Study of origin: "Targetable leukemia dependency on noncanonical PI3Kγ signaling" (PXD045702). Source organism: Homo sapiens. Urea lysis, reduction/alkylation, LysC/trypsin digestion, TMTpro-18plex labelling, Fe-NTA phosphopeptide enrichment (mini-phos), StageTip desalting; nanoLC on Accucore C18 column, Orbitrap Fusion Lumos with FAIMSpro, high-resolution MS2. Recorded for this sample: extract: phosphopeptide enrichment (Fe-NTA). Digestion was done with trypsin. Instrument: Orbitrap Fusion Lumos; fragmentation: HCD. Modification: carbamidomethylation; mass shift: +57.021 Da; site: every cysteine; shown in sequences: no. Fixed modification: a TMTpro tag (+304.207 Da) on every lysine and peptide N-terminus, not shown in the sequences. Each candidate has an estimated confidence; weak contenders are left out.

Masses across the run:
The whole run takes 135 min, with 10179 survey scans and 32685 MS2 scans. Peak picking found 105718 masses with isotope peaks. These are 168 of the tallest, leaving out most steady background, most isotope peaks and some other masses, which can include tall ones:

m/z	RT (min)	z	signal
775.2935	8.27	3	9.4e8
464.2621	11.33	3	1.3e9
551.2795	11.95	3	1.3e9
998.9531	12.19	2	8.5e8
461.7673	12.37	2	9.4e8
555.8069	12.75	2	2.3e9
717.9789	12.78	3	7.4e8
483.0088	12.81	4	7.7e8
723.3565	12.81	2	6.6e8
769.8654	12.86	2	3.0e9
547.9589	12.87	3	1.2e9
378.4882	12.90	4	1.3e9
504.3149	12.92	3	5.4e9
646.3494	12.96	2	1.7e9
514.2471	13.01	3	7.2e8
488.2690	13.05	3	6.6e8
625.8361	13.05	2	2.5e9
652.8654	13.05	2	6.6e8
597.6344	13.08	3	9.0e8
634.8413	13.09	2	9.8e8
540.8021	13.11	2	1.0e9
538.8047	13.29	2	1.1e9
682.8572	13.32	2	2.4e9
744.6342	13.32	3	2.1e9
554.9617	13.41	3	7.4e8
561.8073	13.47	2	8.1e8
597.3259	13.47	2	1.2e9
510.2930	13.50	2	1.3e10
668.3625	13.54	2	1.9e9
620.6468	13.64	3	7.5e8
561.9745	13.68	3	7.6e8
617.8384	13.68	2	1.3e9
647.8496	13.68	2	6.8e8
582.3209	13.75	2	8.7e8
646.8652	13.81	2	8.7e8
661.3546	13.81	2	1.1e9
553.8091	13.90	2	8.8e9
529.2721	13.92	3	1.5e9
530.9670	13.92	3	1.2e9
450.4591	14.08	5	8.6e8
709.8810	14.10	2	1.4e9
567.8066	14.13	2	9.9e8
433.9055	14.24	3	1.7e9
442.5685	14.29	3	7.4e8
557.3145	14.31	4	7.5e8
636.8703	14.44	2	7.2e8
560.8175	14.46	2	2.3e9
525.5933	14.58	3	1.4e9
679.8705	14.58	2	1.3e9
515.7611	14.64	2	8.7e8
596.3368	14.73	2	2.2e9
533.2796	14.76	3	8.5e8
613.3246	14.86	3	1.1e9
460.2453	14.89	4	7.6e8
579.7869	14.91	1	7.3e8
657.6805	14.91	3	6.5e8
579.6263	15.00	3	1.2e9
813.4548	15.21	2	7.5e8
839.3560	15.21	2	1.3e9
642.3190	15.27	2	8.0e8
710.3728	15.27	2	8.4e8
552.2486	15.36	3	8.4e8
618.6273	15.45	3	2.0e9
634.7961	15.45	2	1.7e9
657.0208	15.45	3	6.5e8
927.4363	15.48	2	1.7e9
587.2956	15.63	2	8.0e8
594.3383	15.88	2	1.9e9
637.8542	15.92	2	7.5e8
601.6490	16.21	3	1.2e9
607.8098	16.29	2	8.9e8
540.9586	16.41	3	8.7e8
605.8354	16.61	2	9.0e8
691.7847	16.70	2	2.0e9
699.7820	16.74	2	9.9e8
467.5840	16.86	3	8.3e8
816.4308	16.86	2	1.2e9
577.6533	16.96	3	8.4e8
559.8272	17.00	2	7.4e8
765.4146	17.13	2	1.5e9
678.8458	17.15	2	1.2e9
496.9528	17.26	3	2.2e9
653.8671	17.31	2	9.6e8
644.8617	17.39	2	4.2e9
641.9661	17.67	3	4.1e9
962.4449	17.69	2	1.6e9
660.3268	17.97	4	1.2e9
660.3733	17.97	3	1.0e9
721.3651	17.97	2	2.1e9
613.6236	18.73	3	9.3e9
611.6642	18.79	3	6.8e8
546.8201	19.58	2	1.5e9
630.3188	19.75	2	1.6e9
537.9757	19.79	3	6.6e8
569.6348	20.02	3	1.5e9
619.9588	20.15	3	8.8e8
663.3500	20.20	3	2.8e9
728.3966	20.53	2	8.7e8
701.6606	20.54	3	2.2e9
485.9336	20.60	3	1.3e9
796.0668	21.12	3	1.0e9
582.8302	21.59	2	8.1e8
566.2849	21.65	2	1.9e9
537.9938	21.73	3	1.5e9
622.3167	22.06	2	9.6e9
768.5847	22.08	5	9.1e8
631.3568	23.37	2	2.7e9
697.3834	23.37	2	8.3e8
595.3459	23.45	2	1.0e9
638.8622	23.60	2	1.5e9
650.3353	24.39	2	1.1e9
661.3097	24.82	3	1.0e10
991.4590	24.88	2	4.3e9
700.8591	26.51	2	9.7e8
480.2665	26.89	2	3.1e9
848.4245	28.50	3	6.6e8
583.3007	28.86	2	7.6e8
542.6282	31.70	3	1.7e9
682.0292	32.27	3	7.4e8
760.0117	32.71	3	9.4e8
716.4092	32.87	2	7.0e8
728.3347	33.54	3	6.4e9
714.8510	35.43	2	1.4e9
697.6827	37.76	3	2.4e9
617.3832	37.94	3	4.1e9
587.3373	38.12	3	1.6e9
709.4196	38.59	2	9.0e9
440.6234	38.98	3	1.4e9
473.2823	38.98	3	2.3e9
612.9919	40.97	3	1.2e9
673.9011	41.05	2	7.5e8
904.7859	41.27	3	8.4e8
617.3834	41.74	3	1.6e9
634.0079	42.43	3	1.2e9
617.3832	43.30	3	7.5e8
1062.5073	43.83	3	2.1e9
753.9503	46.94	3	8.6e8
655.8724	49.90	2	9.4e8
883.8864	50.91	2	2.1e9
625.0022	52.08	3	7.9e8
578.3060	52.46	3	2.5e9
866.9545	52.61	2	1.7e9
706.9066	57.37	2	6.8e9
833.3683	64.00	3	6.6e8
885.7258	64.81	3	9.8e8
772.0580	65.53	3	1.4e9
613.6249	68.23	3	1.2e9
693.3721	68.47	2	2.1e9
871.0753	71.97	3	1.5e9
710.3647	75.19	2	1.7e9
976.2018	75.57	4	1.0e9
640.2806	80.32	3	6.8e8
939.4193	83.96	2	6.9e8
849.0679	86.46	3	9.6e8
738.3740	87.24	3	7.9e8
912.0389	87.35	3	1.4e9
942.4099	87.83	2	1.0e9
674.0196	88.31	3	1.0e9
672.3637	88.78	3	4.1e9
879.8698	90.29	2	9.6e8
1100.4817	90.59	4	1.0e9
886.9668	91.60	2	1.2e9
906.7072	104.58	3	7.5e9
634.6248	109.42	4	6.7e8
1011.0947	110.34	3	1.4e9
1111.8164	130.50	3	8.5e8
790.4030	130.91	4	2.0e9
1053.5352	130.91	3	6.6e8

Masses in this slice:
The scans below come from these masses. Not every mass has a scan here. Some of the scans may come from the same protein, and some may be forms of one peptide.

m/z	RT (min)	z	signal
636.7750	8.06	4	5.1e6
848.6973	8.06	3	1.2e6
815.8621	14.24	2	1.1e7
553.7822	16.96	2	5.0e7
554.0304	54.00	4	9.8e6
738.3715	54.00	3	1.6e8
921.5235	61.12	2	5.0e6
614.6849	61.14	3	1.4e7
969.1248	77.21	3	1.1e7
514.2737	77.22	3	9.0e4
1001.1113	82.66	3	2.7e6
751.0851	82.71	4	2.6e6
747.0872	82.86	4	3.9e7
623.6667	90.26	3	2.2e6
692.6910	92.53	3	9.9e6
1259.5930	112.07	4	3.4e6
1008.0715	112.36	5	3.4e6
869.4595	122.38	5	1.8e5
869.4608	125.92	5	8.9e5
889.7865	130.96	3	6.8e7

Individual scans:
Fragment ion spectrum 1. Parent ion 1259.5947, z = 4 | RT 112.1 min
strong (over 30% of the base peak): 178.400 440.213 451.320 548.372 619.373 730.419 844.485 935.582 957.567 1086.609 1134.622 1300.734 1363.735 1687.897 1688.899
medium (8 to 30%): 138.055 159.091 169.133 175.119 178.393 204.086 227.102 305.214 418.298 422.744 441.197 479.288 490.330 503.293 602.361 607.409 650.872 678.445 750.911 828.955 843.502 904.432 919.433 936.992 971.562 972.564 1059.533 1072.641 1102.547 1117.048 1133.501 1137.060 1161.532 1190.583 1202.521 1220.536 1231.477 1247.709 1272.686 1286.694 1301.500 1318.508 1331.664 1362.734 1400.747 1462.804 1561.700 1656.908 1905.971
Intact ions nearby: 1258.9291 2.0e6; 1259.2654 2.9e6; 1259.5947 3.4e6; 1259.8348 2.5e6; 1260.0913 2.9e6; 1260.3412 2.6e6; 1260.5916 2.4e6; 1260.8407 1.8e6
Peaks accounted for: 159.091: Imm-W; 227.102: internal-EP; 305.214: intact tag; 418.298: b1; 451.320: y1; 607.409: y3; 619.373: b3; 650.872: y10(2+); 678.445: y4; 750.911: y12(2+); 828.955: y14(2+); 844.485: b5; 935.582: y7; 936.992: y16(2+); 957.567: b6; 1059.533: y18(2+); 1072.641: y8; 1086.609: b7; 1117.048: y19(2+); 1133.501: y38(4+); 1190.583: y20(2+); 1272.686: b8; 1300.734: y10; 1400.747: b9; 1561.700: y27-H3PO4(2+); 1656.908: y14
Top candidate: LSNPQIEWQNSTIDS(ph)EDGEQFDNMTDGVAEPMHGSLAGVK (55%) / LSNPQIEWQNS(ph)TIDSEDGEQFDNMTDGVAEPMHGSLAGVK (25%) / LSNPQIEWQNST(ph)IDSEDGEQFDNMTDGVAEPMHGSLAGVK (10%)

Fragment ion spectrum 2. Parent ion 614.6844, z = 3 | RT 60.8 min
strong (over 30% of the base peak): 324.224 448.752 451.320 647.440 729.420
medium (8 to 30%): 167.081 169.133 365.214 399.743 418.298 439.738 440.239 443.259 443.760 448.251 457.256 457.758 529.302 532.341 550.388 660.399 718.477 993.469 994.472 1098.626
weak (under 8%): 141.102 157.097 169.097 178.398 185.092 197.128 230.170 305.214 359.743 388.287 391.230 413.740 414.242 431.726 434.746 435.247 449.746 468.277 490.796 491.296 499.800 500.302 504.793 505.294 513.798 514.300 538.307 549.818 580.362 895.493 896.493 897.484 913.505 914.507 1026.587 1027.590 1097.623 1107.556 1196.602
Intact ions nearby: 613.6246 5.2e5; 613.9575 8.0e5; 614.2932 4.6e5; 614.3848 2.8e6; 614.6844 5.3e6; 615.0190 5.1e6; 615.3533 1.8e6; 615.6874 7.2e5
Peaks accounted for: 141.102: internal-AP-CO; 157.097: internal-PS-CO; 167.081: internal-PS-H2O; 169.097: internal-AP; 169.133: internal-PV-CO; 185.092: internal-PS; 197.128: internal-PV; 305.214: intact tag; 324.224: y3(2+); 359.743: y4(2+); 418.298: b1; 451.320: y1; 532.341: b2; 550.388: y2; 647.440: y3; 660.399: b3; 718.477: y4; 729.420: b4-H3PO4; 913.505: b6-H3PO4; 993.469: b6-H2O; 1026.587: b7-H3PO4; 1097.623: b8-H3PO4
Top candidate: LNQS(ph)PSLAPVK (99%)

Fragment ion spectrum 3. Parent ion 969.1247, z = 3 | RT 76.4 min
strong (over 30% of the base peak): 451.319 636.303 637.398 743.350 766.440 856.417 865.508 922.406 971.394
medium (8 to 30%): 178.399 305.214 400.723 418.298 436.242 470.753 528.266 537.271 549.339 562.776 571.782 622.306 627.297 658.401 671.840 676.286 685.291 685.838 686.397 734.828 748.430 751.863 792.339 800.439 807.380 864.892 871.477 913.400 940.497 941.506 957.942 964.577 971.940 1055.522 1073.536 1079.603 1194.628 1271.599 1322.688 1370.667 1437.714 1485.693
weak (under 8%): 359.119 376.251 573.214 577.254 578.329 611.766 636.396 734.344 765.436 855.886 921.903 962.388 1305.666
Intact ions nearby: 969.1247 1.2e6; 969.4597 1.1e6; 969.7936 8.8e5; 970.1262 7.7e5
Peaks accounted for: 305.214: intact tag; 359.119: internal-DQD; 400.723: b4(2+); 418.298: b1; 436.242: b5(2+); 451.319: y1; 470.753: b6-H3PO4(2+); 528.266: b7-H3PO4(2+); 549.339: b2; 571.782: b8-H3PO4(2+); 577.254: b7(2+); 611.766: b8-H2O(2+); 636.303: b9-H3PO4(2+); 637.398: y2; 658.401: a3; 676.286: b9-H2O(2+); 685.291: b9(2+); 685.838: b10-H3PO4(2+); 686.397: b3; 734.828: b10(2+); 743.350: b11-H3PO4(2+); 748.430: y3-H2O; 766.440: y3; 792.339: b11(2+); 800.439: b4; 807.380: b12-H3PO4(2+); 864.892: b13-H3PO4(2+); 865.508: y4; 871.477: b5; 922.406: b14-H3PO4(2+); 940.497: b6-H3PO4; 962.388: b14-H2O(2+); 964.577: y5; 971.394: b14(2+); 971.940: b15-H3PO4(2+); 1055.522: b7-H3PO4; 1079.603: y6; 1194.628: y7; 1271.599: b9-H3PO4; 1305.666: y8-NH3; 1322.688: y8; 1370.667: b10-H3PO4; 1437.714: y9; 1485.693: b11-H3PO4
Top candidate: LMHNAS(ph)DSEVDQDDVVEWK (80%) / LMHNASDS(ph)EVDQDDVVEWK (15%)

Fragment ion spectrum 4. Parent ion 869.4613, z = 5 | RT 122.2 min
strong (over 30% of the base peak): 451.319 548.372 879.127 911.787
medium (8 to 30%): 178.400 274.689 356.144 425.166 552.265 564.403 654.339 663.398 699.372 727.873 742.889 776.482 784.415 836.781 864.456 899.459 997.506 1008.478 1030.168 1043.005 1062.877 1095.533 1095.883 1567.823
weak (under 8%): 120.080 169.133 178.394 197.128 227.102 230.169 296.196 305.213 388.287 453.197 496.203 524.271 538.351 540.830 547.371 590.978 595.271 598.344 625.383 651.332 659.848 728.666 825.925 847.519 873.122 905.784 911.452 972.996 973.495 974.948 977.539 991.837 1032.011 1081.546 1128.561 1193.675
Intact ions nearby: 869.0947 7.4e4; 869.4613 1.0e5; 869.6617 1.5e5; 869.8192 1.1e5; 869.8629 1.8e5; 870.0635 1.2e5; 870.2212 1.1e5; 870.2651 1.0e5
Peaks accounted for: 120.080: Imm-F; 169.133: internal-PV-CO; 197.128: internal-PV; 227.102: internal-PE; 274.689: y2(2+); 296.196: internal-PVV; 305.213: intact tag; 356.144: internal-PEE; 451.319: y1; 453.197: internal-PEEP; 540.830: b4(2+); 548.372: y2; 552.265: internal-PEEPV; 598.344: b5(2+); 651.332: internal-PEEPVV; 663.398: y3; 699.372: b7(2+); 742.889: b8(2+); 776.482: y4; 825.925: b10-H3PO4(2+); 847.519: y5; 899.459: b11-H3PO4(2+); 911.787: b15(3+); 972.996: b12-H3PO4(2+); 973.495: b12-H3PO4(2+) M+1; 1030.168: b18(3+); 1095.533: b20(3+); 1128.561: b21(3+)
Top candidate: KLDDDSDSPS(ph)FFEEKPEEPVVLALDPK (75%) / KLDDDSDS(ph)PSFFEEKPEEPVVLALDPK (20%)

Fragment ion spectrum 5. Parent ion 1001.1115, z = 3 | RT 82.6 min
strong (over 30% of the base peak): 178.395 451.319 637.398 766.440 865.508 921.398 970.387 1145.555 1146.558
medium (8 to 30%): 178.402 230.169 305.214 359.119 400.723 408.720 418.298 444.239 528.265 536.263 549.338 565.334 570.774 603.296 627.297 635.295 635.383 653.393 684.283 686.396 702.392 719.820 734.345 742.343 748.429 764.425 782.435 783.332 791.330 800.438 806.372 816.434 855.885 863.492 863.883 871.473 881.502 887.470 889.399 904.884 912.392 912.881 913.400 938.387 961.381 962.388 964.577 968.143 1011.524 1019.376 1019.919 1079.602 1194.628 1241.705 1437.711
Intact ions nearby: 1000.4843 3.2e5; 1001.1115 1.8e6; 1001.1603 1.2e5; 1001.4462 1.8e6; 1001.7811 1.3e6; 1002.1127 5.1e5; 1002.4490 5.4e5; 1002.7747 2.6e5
Peaks accounted for: 305.214: intact tag; 359.119: internal-DQD; 408.720: b4(2+); 418.298: b1; 444.239: b5(2+); 451.319: y1; 536.263: b7-H3PO4(2+); 565.334: b2; 637.398: y2; 684.283: b9-H3PO4(2+); 702.392: b3; 748.429: y3-H2O; 766.440: y3; 791.330: b11-H3PO4(2+); 816.434: b4; 865.508: y4; 887.470: b5; 912.881: b13-H3PO4(2+); 964.577: y5; 970.387: b14-H3PO4(2+); 1019.376: b14(2+); 1019.919: b15-H3PO4(2+); 1079.602: y6; 1194.628: y7; 1437.711: y9
Top candidate: LM(ox)HNAS(ph)DS(ph)EVDQDDVVEWK (99%)

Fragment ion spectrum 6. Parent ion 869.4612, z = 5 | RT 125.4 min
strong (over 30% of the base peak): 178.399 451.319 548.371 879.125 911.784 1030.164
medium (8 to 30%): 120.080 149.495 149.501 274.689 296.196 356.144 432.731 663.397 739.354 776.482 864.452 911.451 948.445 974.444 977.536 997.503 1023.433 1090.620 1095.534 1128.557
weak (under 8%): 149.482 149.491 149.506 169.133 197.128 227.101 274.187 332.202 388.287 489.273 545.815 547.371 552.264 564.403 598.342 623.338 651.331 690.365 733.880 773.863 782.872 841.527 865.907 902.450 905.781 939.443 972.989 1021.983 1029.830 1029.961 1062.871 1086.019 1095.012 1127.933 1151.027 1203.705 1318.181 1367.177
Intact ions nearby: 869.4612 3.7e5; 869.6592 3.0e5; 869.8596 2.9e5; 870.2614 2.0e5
Peaks accounted for: 120.080: Imm-F; 169.133: internal-PV-CO; 197.128: internal-PV; 227.101: internal-PE; 274.689: y2(2+); 296.196: internal-PVV; 332.202: y3(2+); 356.144: internal-PEE; 451.319: y1; 548.371: y2; 552.264: internal-PEEPV; 598.342: b5(2+); 651.331: internal-PEEPVV; 663.397: y3; 690.365: b7-H3PO4(2+); 733.880: b8-H3PO4(2+); 739.354: b7(2+); 773.863: b8-H2O(2+); 776.482: y4; 782.872: b8(2+); 865.907: b10-H2O(2+); 911.784: b15(3+); 939.443: b11-H2O(2+); 948.445: b11(2+); 972.989: b12-H3PO4(2+); 1021.983: b12(2+); 1030.164: b18(3+); 1095.534: b20(3+); 1128.557: b21(3+); 1151.027: b14(2+); 1318.181: b15-H3PO4(2+); 1367.177: b15(2+)
Top candidate: KLDDDS(ph)DSPSFFEEKPEEPVVLALDPK (95%)

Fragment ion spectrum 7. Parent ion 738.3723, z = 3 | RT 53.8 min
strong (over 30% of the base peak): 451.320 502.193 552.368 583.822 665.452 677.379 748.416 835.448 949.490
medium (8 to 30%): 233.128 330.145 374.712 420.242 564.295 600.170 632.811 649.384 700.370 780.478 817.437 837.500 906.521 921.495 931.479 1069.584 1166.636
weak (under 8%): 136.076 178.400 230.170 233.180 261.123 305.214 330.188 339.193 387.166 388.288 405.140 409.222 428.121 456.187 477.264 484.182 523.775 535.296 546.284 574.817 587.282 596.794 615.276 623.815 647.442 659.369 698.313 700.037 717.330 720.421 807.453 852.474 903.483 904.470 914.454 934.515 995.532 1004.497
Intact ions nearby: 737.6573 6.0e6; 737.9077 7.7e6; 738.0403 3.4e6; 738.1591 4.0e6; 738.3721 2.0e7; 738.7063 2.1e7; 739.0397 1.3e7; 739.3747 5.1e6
Peaks accounted for: 136.076: Imm-Y; 233.128: internal-PY-CO; 261.123: internal-PY; 305.214: intact tag; 420.242: b1; 428.121: internal-PYS(ph); 451.320: y1; 477.264: b2; 535.296: y7-H3PO4(2+); 546.284: b3-H2O; 552.368: y2; 564.295: b3; 583.822: y8-H3PO4(2+); 600.170: internal-PYS(ph)GD; 632.811: y8(2+); 647.442: y3-H2O; 649.384: a4; 659.369: b4-H2O; 665.452: y3; 677.379: b4; 720.421: a5; 748.416: b5; 780.478: y4; 807.453: a6; 817.437: b6-H2O; 835.448: b6; 837.500: y5; 906.521: y6-H3PO4; 921.495: a7; 931.479: b7-H2O; 949.490: b7; 1004.497: y6; 1069.584: y7-H3PO4; 1166.636: y8-H3PO4
Top candidate: DGSLASNPYS(ph)GDLTK (99%)

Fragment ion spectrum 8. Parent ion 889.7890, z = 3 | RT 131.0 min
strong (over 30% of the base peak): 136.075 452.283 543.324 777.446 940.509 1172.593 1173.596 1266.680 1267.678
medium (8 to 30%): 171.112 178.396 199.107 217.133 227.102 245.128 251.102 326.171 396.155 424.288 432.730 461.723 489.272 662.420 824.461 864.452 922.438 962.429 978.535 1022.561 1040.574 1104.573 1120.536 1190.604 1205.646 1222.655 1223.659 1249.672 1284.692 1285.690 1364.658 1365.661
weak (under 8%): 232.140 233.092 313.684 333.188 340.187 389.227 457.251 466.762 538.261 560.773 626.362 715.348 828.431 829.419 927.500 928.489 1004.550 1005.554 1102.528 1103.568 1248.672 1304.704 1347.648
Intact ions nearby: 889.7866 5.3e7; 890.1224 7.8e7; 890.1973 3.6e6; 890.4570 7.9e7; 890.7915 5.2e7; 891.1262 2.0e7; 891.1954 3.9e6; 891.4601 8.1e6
Peaks accounted for: 136.075: Imm-Y; 171.112: internal-PT-CO; 199.107: internal-PT; 217.133: internal-PF-CO; 232.140: y2; 233.092: internal-YS-H2O; 245.128: internal-PF; 251.102: internal-YS; 313.684: y6-H3PO4(2+); 326.171: internal-PLD; 333.188: y3; 424.288: a1; 452.283: b1; 461.723: y8(2+); 543.324: y5; 560.773: y10(2+); 626.362: y6-H3PO4; 662.420: b3; 777.446: b4; 824.461: y8-H3PO4; 922.438: y8; 940.509: b5; 1022.561: y10-H3PO4; 1102.528: y10-H2O; 1103.568: b6; 1104.573: b6 M+1; 1120.536: y10; 1172.593: b7-H2O; 1173.596: b7-H2O M+1; 1190.604: b7; 1266.680: y12-H3PO4; 1267.678: y12-H3PO4 M+1; 1364.658: y12; 1365.661: y12 M+1
Top candidate: FPLDYYSIPFPTPTT(ph)PLTGR (98%)

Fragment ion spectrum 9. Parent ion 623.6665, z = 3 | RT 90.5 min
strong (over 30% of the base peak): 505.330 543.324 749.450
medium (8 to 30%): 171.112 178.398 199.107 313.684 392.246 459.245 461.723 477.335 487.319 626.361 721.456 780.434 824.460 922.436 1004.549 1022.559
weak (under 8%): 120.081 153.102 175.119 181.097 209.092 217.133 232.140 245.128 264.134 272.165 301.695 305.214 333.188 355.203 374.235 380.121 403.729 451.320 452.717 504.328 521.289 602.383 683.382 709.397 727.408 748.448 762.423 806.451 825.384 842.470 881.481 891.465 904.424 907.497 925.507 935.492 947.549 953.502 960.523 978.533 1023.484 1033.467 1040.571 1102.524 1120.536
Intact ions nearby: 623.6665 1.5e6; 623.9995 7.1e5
Against scan 8, this peptide measures about 798.37 Da lighter. Recurring here: that scan's y2, y3, y5, y8, y8(2+) and y10. Shifted by that mass: that scan's b7 to 392.246 (b1 here).
Peaks accounted for: 120.081: Imm-F; 171.112: internal-PT-CO; 175.119: y1; 181.097: internal-PT-H2O; 199.107: internal-PT; 217.133: internal-PF-CO; 232.140: y2; 245.128: internal-PF; 272.165: y5(2+); 305.214: intact tag; 313.684: y6-H3PO4(2+); 333.188: y3; 380.121: internal-PTT(ph); 392.246: b1; 452.717: y8-H2O(2+); 461.723: y8(2+); 477.335: a2; 487.319: b2-H2O; 505.330: b2; 543.324: y5; 602.383: b3; 626.361: y6-H3PO4; 721.456: a4; 727.408: y7-H3PO4; 749.450: b4; 824.460: y8-H3PO4; 825.384: y7; 904.424: y8-H2O; 922.436: y8; 925.507: y9-H3PO4; 947.549: b6; 1022.559: y10-H3PO4; 1023.484: y9; 1102.524: y10-H2O; 1120.536: y10
Top candidate: SIPFPTPTT(ph)PLTGR (99%)

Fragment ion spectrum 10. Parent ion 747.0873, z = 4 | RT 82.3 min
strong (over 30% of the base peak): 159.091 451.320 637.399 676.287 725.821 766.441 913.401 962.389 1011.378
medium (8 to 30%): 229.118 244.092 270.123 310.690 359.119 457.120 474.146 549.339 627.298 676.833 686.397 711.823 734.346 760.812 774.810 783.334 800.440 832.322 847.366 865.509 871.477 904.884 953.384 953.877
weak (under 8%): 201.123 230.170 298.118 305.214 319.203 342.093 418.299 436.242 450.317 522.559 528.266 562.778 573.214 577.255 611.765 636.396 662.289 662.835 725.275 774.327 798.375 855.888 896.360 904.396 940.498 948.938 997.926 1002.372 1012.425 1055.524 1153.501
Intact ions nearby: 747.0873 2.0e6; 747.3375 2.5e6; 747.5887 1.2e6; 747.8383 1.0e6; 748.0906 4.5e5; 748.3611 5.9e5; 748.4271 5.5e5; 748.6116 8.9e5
Relative to scan 5, this peptide measures about 15.99 Da lighter. The peaks in common include that scan's b1, y1, y2, y3 and y4. Moved by the same mass, divided by the ion's charge: that scan's b2 to 549.339, b3 to 686.397, b4 to 800.440, b5 to 871.477, b5(2+) to 436.242.
Peaks accounted for: 159.091: Imm-W; 201.123: internal-EV-CO; 229.118: internal-EV; 244.092: internal-DQ; 305.214: intact tag; 310.690: y2-NH3(2+); 319.203: y2(2+); 359.119: internal-DQD; 418.299: b1; 436.242: b5(2+); 451.320: y1; 474.146: internal-DQDD; 528.266: b7-H3PO4(2+); 549.339: b2; 577.255: b7(2+); 611.765: b8-H3PO4(2+); 637.399: y2; 676.287: b9-H3PO4(2+); 686.397: b3; 725.275: b9(2+); 725.821: b10-H3PO4(2+); 766.441: y3; 774.810: b10(2+); 783.334: b11-H3PO4(2+); 800.440: b4; 832.322: b11(2+); 847.366: b12-H3PO4(2+); 865.509: y4; 871.477: b5; 896.360: b12(2+); 904.884: b13-H3PO4(2+); 940.498: b6-H3PO4; 962.389: b14-H3PO4(2+); 1002.372: b14-H2O(2+); 1011.378: b14(2+); 1055.524: b7-H3PO4; 1153.501: b7
Top candidate: LMHNAS(ph)DS(ph)EVDQDDVVEWK (99%)

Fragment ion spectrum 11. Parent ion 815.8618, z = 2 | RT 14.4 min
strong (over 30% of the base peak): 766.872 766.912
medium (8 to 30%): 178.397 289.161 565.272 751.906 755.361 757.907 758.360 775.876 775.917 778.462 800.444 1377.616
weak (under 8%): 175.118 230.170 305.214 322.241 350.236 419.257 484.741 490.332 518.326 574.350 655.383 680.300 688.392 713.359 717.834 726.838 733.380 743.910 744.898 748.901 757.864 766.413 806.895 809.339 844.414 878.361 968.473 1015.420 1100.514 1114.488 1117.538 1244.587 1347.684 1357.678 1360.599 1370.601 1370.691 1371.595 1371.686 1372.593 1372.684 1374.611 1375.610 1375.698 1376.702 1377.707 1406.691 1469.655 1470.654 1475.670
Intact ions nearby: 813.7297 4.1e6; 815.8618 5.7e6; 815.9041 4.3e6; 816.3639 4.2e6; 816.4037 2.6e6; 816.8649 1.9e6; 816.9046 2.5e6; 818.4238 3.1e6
Peaks accounted for: 175.118: y1; 289.161: y2; 305.214: intact tag; 419.257: b1; 484.741: b6-H3PO4(2+); 490.332: a2; 518.326: b2; 565.272: y4; 655.383: b3; 680.300: y5; 766.872: p-H3PO4(2+); 809.339: y6; 878.361: y7-H3PO4; 968.473: b6-H3PO4; 1015.420: y8-H3PO4; 1114.488: y9-H3PO4; 1244.587: b8-H3PO4
Top candidate: NVHS(ph)EDFENR (99%)

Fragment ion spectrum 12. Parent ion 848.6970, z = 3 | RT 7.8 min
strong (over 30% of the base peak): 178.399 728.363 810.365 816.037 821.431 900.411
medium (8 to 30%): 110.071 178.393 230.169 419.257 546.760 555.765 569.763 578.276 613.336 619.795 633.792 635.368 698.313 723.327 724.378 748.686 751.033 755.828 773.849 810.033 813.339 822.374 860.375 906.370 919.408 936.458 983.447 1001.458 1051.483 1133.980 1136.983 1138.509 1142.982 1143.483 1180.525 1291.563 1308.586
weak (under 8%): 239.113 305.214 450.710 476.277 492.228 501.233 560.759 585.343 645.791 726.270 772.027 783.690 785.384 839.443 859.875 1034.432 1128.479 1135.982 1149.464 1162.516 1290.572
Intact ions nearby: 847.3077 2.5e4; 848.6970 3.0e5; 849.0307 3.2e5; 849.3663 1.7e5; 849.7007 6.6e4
Peaks accounted for: 110.071: Imm-H; 239.113: internal-TH; 305.214: intact tag; 419.257: b1; 450.710: b6(2+); 476.277: b2; 492.228: b7-H2O(2+); 501.233: b7(2+); 560.759: b8-H2O(2+); 569.763: b8(2+); 585.343: a3; 613.336: b3; 633.792: b9(2+); 635.368: y3-H3PO4; 698.313: b10(2+); 723.327: y10-H3PO4(2+); 728.363: b4; 755.828: b11(2+); 773.849: y11-H3PO4(2+); 785.384: b5; 813.339: b12(2+); 816.037: p-H3PO4(3+); 821.431: y5-H3PO4; 859.875: y13-H3PO4(2+); 860.375: y13-H3PO4(2+) M+1; 900.411: b6; 906.370: b14(2+); 919.408: y5; 936.458: y6-H3PO4; 983.447: b7-H2O; 1001.458: b7; 1034.432: y6; 1051.483: y7-H3PO4; 1138.509: b8; 1149.464: y7; 1180.525: y8-H3PO4; 1308.586: y9-H3PO4
Top candidate: NGHDGDTHQEDDGEKS(ph)D (99%)

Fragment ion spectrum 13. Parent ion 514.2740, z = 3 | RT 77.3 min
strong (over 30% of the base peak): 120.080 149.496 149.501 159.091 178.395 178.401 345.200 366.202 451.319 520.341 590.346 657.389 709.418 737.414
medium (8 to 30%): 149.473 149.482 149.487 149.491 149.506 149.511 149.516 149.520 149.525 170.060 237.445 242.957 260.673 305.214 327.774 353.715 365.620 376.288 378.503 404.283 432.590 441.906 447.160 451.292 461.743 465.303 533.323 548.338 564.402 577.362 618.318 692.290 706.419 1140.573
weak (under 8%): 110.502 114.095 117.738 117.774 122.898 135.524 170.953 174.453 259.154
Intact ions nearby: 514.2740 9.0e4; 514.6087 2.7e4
Peaks accounted for: 120.080: Imm-F; 159.091: Imm-W; 260.673: y2-H3PO4(2+); 305.214: intact tag; 353.715: y3-H3PO4(2+); 376.288: a1; 404.283: b1; 451.319: y1; 520.341: y2-H3PO4; 533.323: b2; 590.346: b3; 618.318: y2; 706.419: y3-H3PO4; 709.418: a4; 737.414: b4
Top candidate: VEGFWS(ph)K (95%)

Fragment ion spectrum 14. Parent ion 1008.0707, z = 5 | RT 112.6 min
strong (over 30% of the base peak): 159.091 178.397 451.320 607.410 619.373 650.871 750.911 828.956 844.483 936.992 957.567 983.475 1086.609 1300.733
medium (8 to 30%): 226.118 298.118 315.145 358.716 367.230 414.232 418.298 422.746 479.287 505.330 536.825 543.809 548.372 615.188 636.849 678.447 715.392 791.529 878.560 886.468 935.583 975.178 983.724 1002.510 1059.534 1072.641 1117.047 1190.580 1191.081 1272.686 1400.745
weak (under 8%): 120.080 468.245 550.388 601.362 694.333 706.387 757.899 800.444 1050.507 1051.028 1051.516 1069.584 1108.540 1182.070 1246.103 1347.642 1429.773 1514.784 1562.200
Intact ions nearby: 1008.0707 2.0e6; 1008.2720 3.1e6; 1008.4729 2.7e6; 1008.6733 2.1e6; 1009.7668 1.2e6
Peaks accounted for: 120.080: Imm-F; 159.091: Imm-W; 226.118: internal-PQ; 315.145: internal-WQ; 418.298: b1; 451.320: y1; 468.245: internal-PQIE; 505.330: b2; 536.825: y8(2+); 550.388: y2; 601.362: b3-H2O; 607.410: y3; 619.373: b3; 650.871: y10(2+); 678.447: y4; 706.387: y11-H2O(2+); 715.392: y11(2+); 750.911: y12(2+); 791.529: y5; 800.444: y13(2+); 828.956: y14(2+); 844.483: b5; 878.560: y6; 886.468: y15(2+); 935.583: y7; 936.992: y16(2+); 957.567: b6; 1002.510: y17(2+); 1051.028: y18-NH3(2+); 1059.534: y18(2+); 1069.584: b7-NH3; 1072.641: y8; 1086.609: b7; 1108.540: y19-NH3(2+); 1117.047: y19(2+); 1182.070: y20-NH3(2+); 1190.580: y20(2+); 1191.081: y20(2+) M+1; 1246.103: y21-NH3(2+); 1272.686: b8; 1300.733: y10; 1347.642: y23(2+); 1400.745: b9; 1429.773: y11; 1514.784: b10
Top candidate: LSNPQIEWQNSTIDS(ph)EDGEQFDNMTDGVAEPMHGSLAGVK with an M+1 precursor (45%) / LSNPQIEWQNS(ph)TIDSEDGEQFDNMTDGVAEPMHGSLAGVK with an M+1 precursor (30%) / LSNPQIEWQNST(ph)IDSEDGEQFDNMTDGVAEPMHGSLAGVK with an M+1 precursor (20%)

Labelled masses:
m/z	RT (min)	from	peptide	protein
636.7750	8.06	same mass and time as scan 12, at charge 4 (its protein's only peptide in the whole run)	NGHDGDTHQEDDGEKS(ph)D	TLE5 (rests on one peptide)
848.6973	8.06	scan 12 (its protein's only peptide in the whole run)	NGHDGDTHQEDDGEKS(ph)D	TLE5 (rests on one peptide)
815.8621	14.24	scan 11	NVHS(ph)EDFENR	ADNP
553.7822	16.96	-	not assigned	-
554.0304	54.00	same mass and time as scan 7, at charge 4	DGSLASNPYS(ph)GDLTK	UBAP2L
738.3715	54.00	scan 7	DGSLASNPYS(ph)GDLTK	UBAP2L
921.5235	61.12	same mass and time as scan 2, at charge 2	LNQS(ph)PSLAPVK	ADNP
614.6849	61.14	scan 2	LNQS(ph)PSLAPVK	ADNP
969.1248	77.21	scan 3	LMHNAS(ph)DSEVDQDDVVEWK (site uncertain)	ADNP
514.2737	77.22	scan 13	VEGFWS(ph)K	ADNP
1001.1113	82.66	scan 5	LM(ox)HNAS(ph)DS(ph)EVDQDDVVEWK	ADNP
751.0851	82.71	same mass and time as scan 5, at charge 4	LM(ox)HNAS(ph)DS(ph)EVDQDDVVEWK	ADNP
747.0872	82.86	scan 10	LMHNAS(ph)DS(ph)EVDQDDVVEWK	ADNP
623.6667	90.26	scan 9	SIPFPTPTT(ph)PLTGR	UBAP2L
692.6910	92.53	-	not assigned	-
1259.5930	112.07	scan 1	LSNPQIEWQNSTIDS(ph)EDGEQFDNMTDGVAEPMHGSLAGVK (site uncertain)	ADNP
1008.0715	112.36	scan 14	LSNPQIEWQNSTIDS(ph)EDGEQFDNMTDGVAEPMHGSLAGVK with an M+1 precursor (site uncertain)	ADNP
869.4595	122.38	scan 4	KLDDDSDSPS(ph)FFEEKPEEPVVLALDPK (site uncertain)	ADNP
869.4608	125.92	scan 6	KLDDDS(ph)DSPSFFEEKPEEPVVLALDPK	ADNP
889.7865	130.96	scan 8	FPLDYYSIPFPTPTT(ph)PLTGR	UBAP2L

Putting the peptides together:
- Scans 1, 2, 3, 4, 5, 6, 10, 11, 13 and 14: 6 peptides of Activity-dependent neuroprotector homeobox protein (ADNP, Q9H2P0). These scans cover residues 95-104, 706-716, 731-757, 948-966, 1036-1042 and 1057-1096 of its 1102 residues.
- Scans 7, 8 and 9: 3 peptides of Ubiquitin-associated protein 2-like (UBAP2L, Q14157). These scans cover residues 830-864 of its 1087 residues.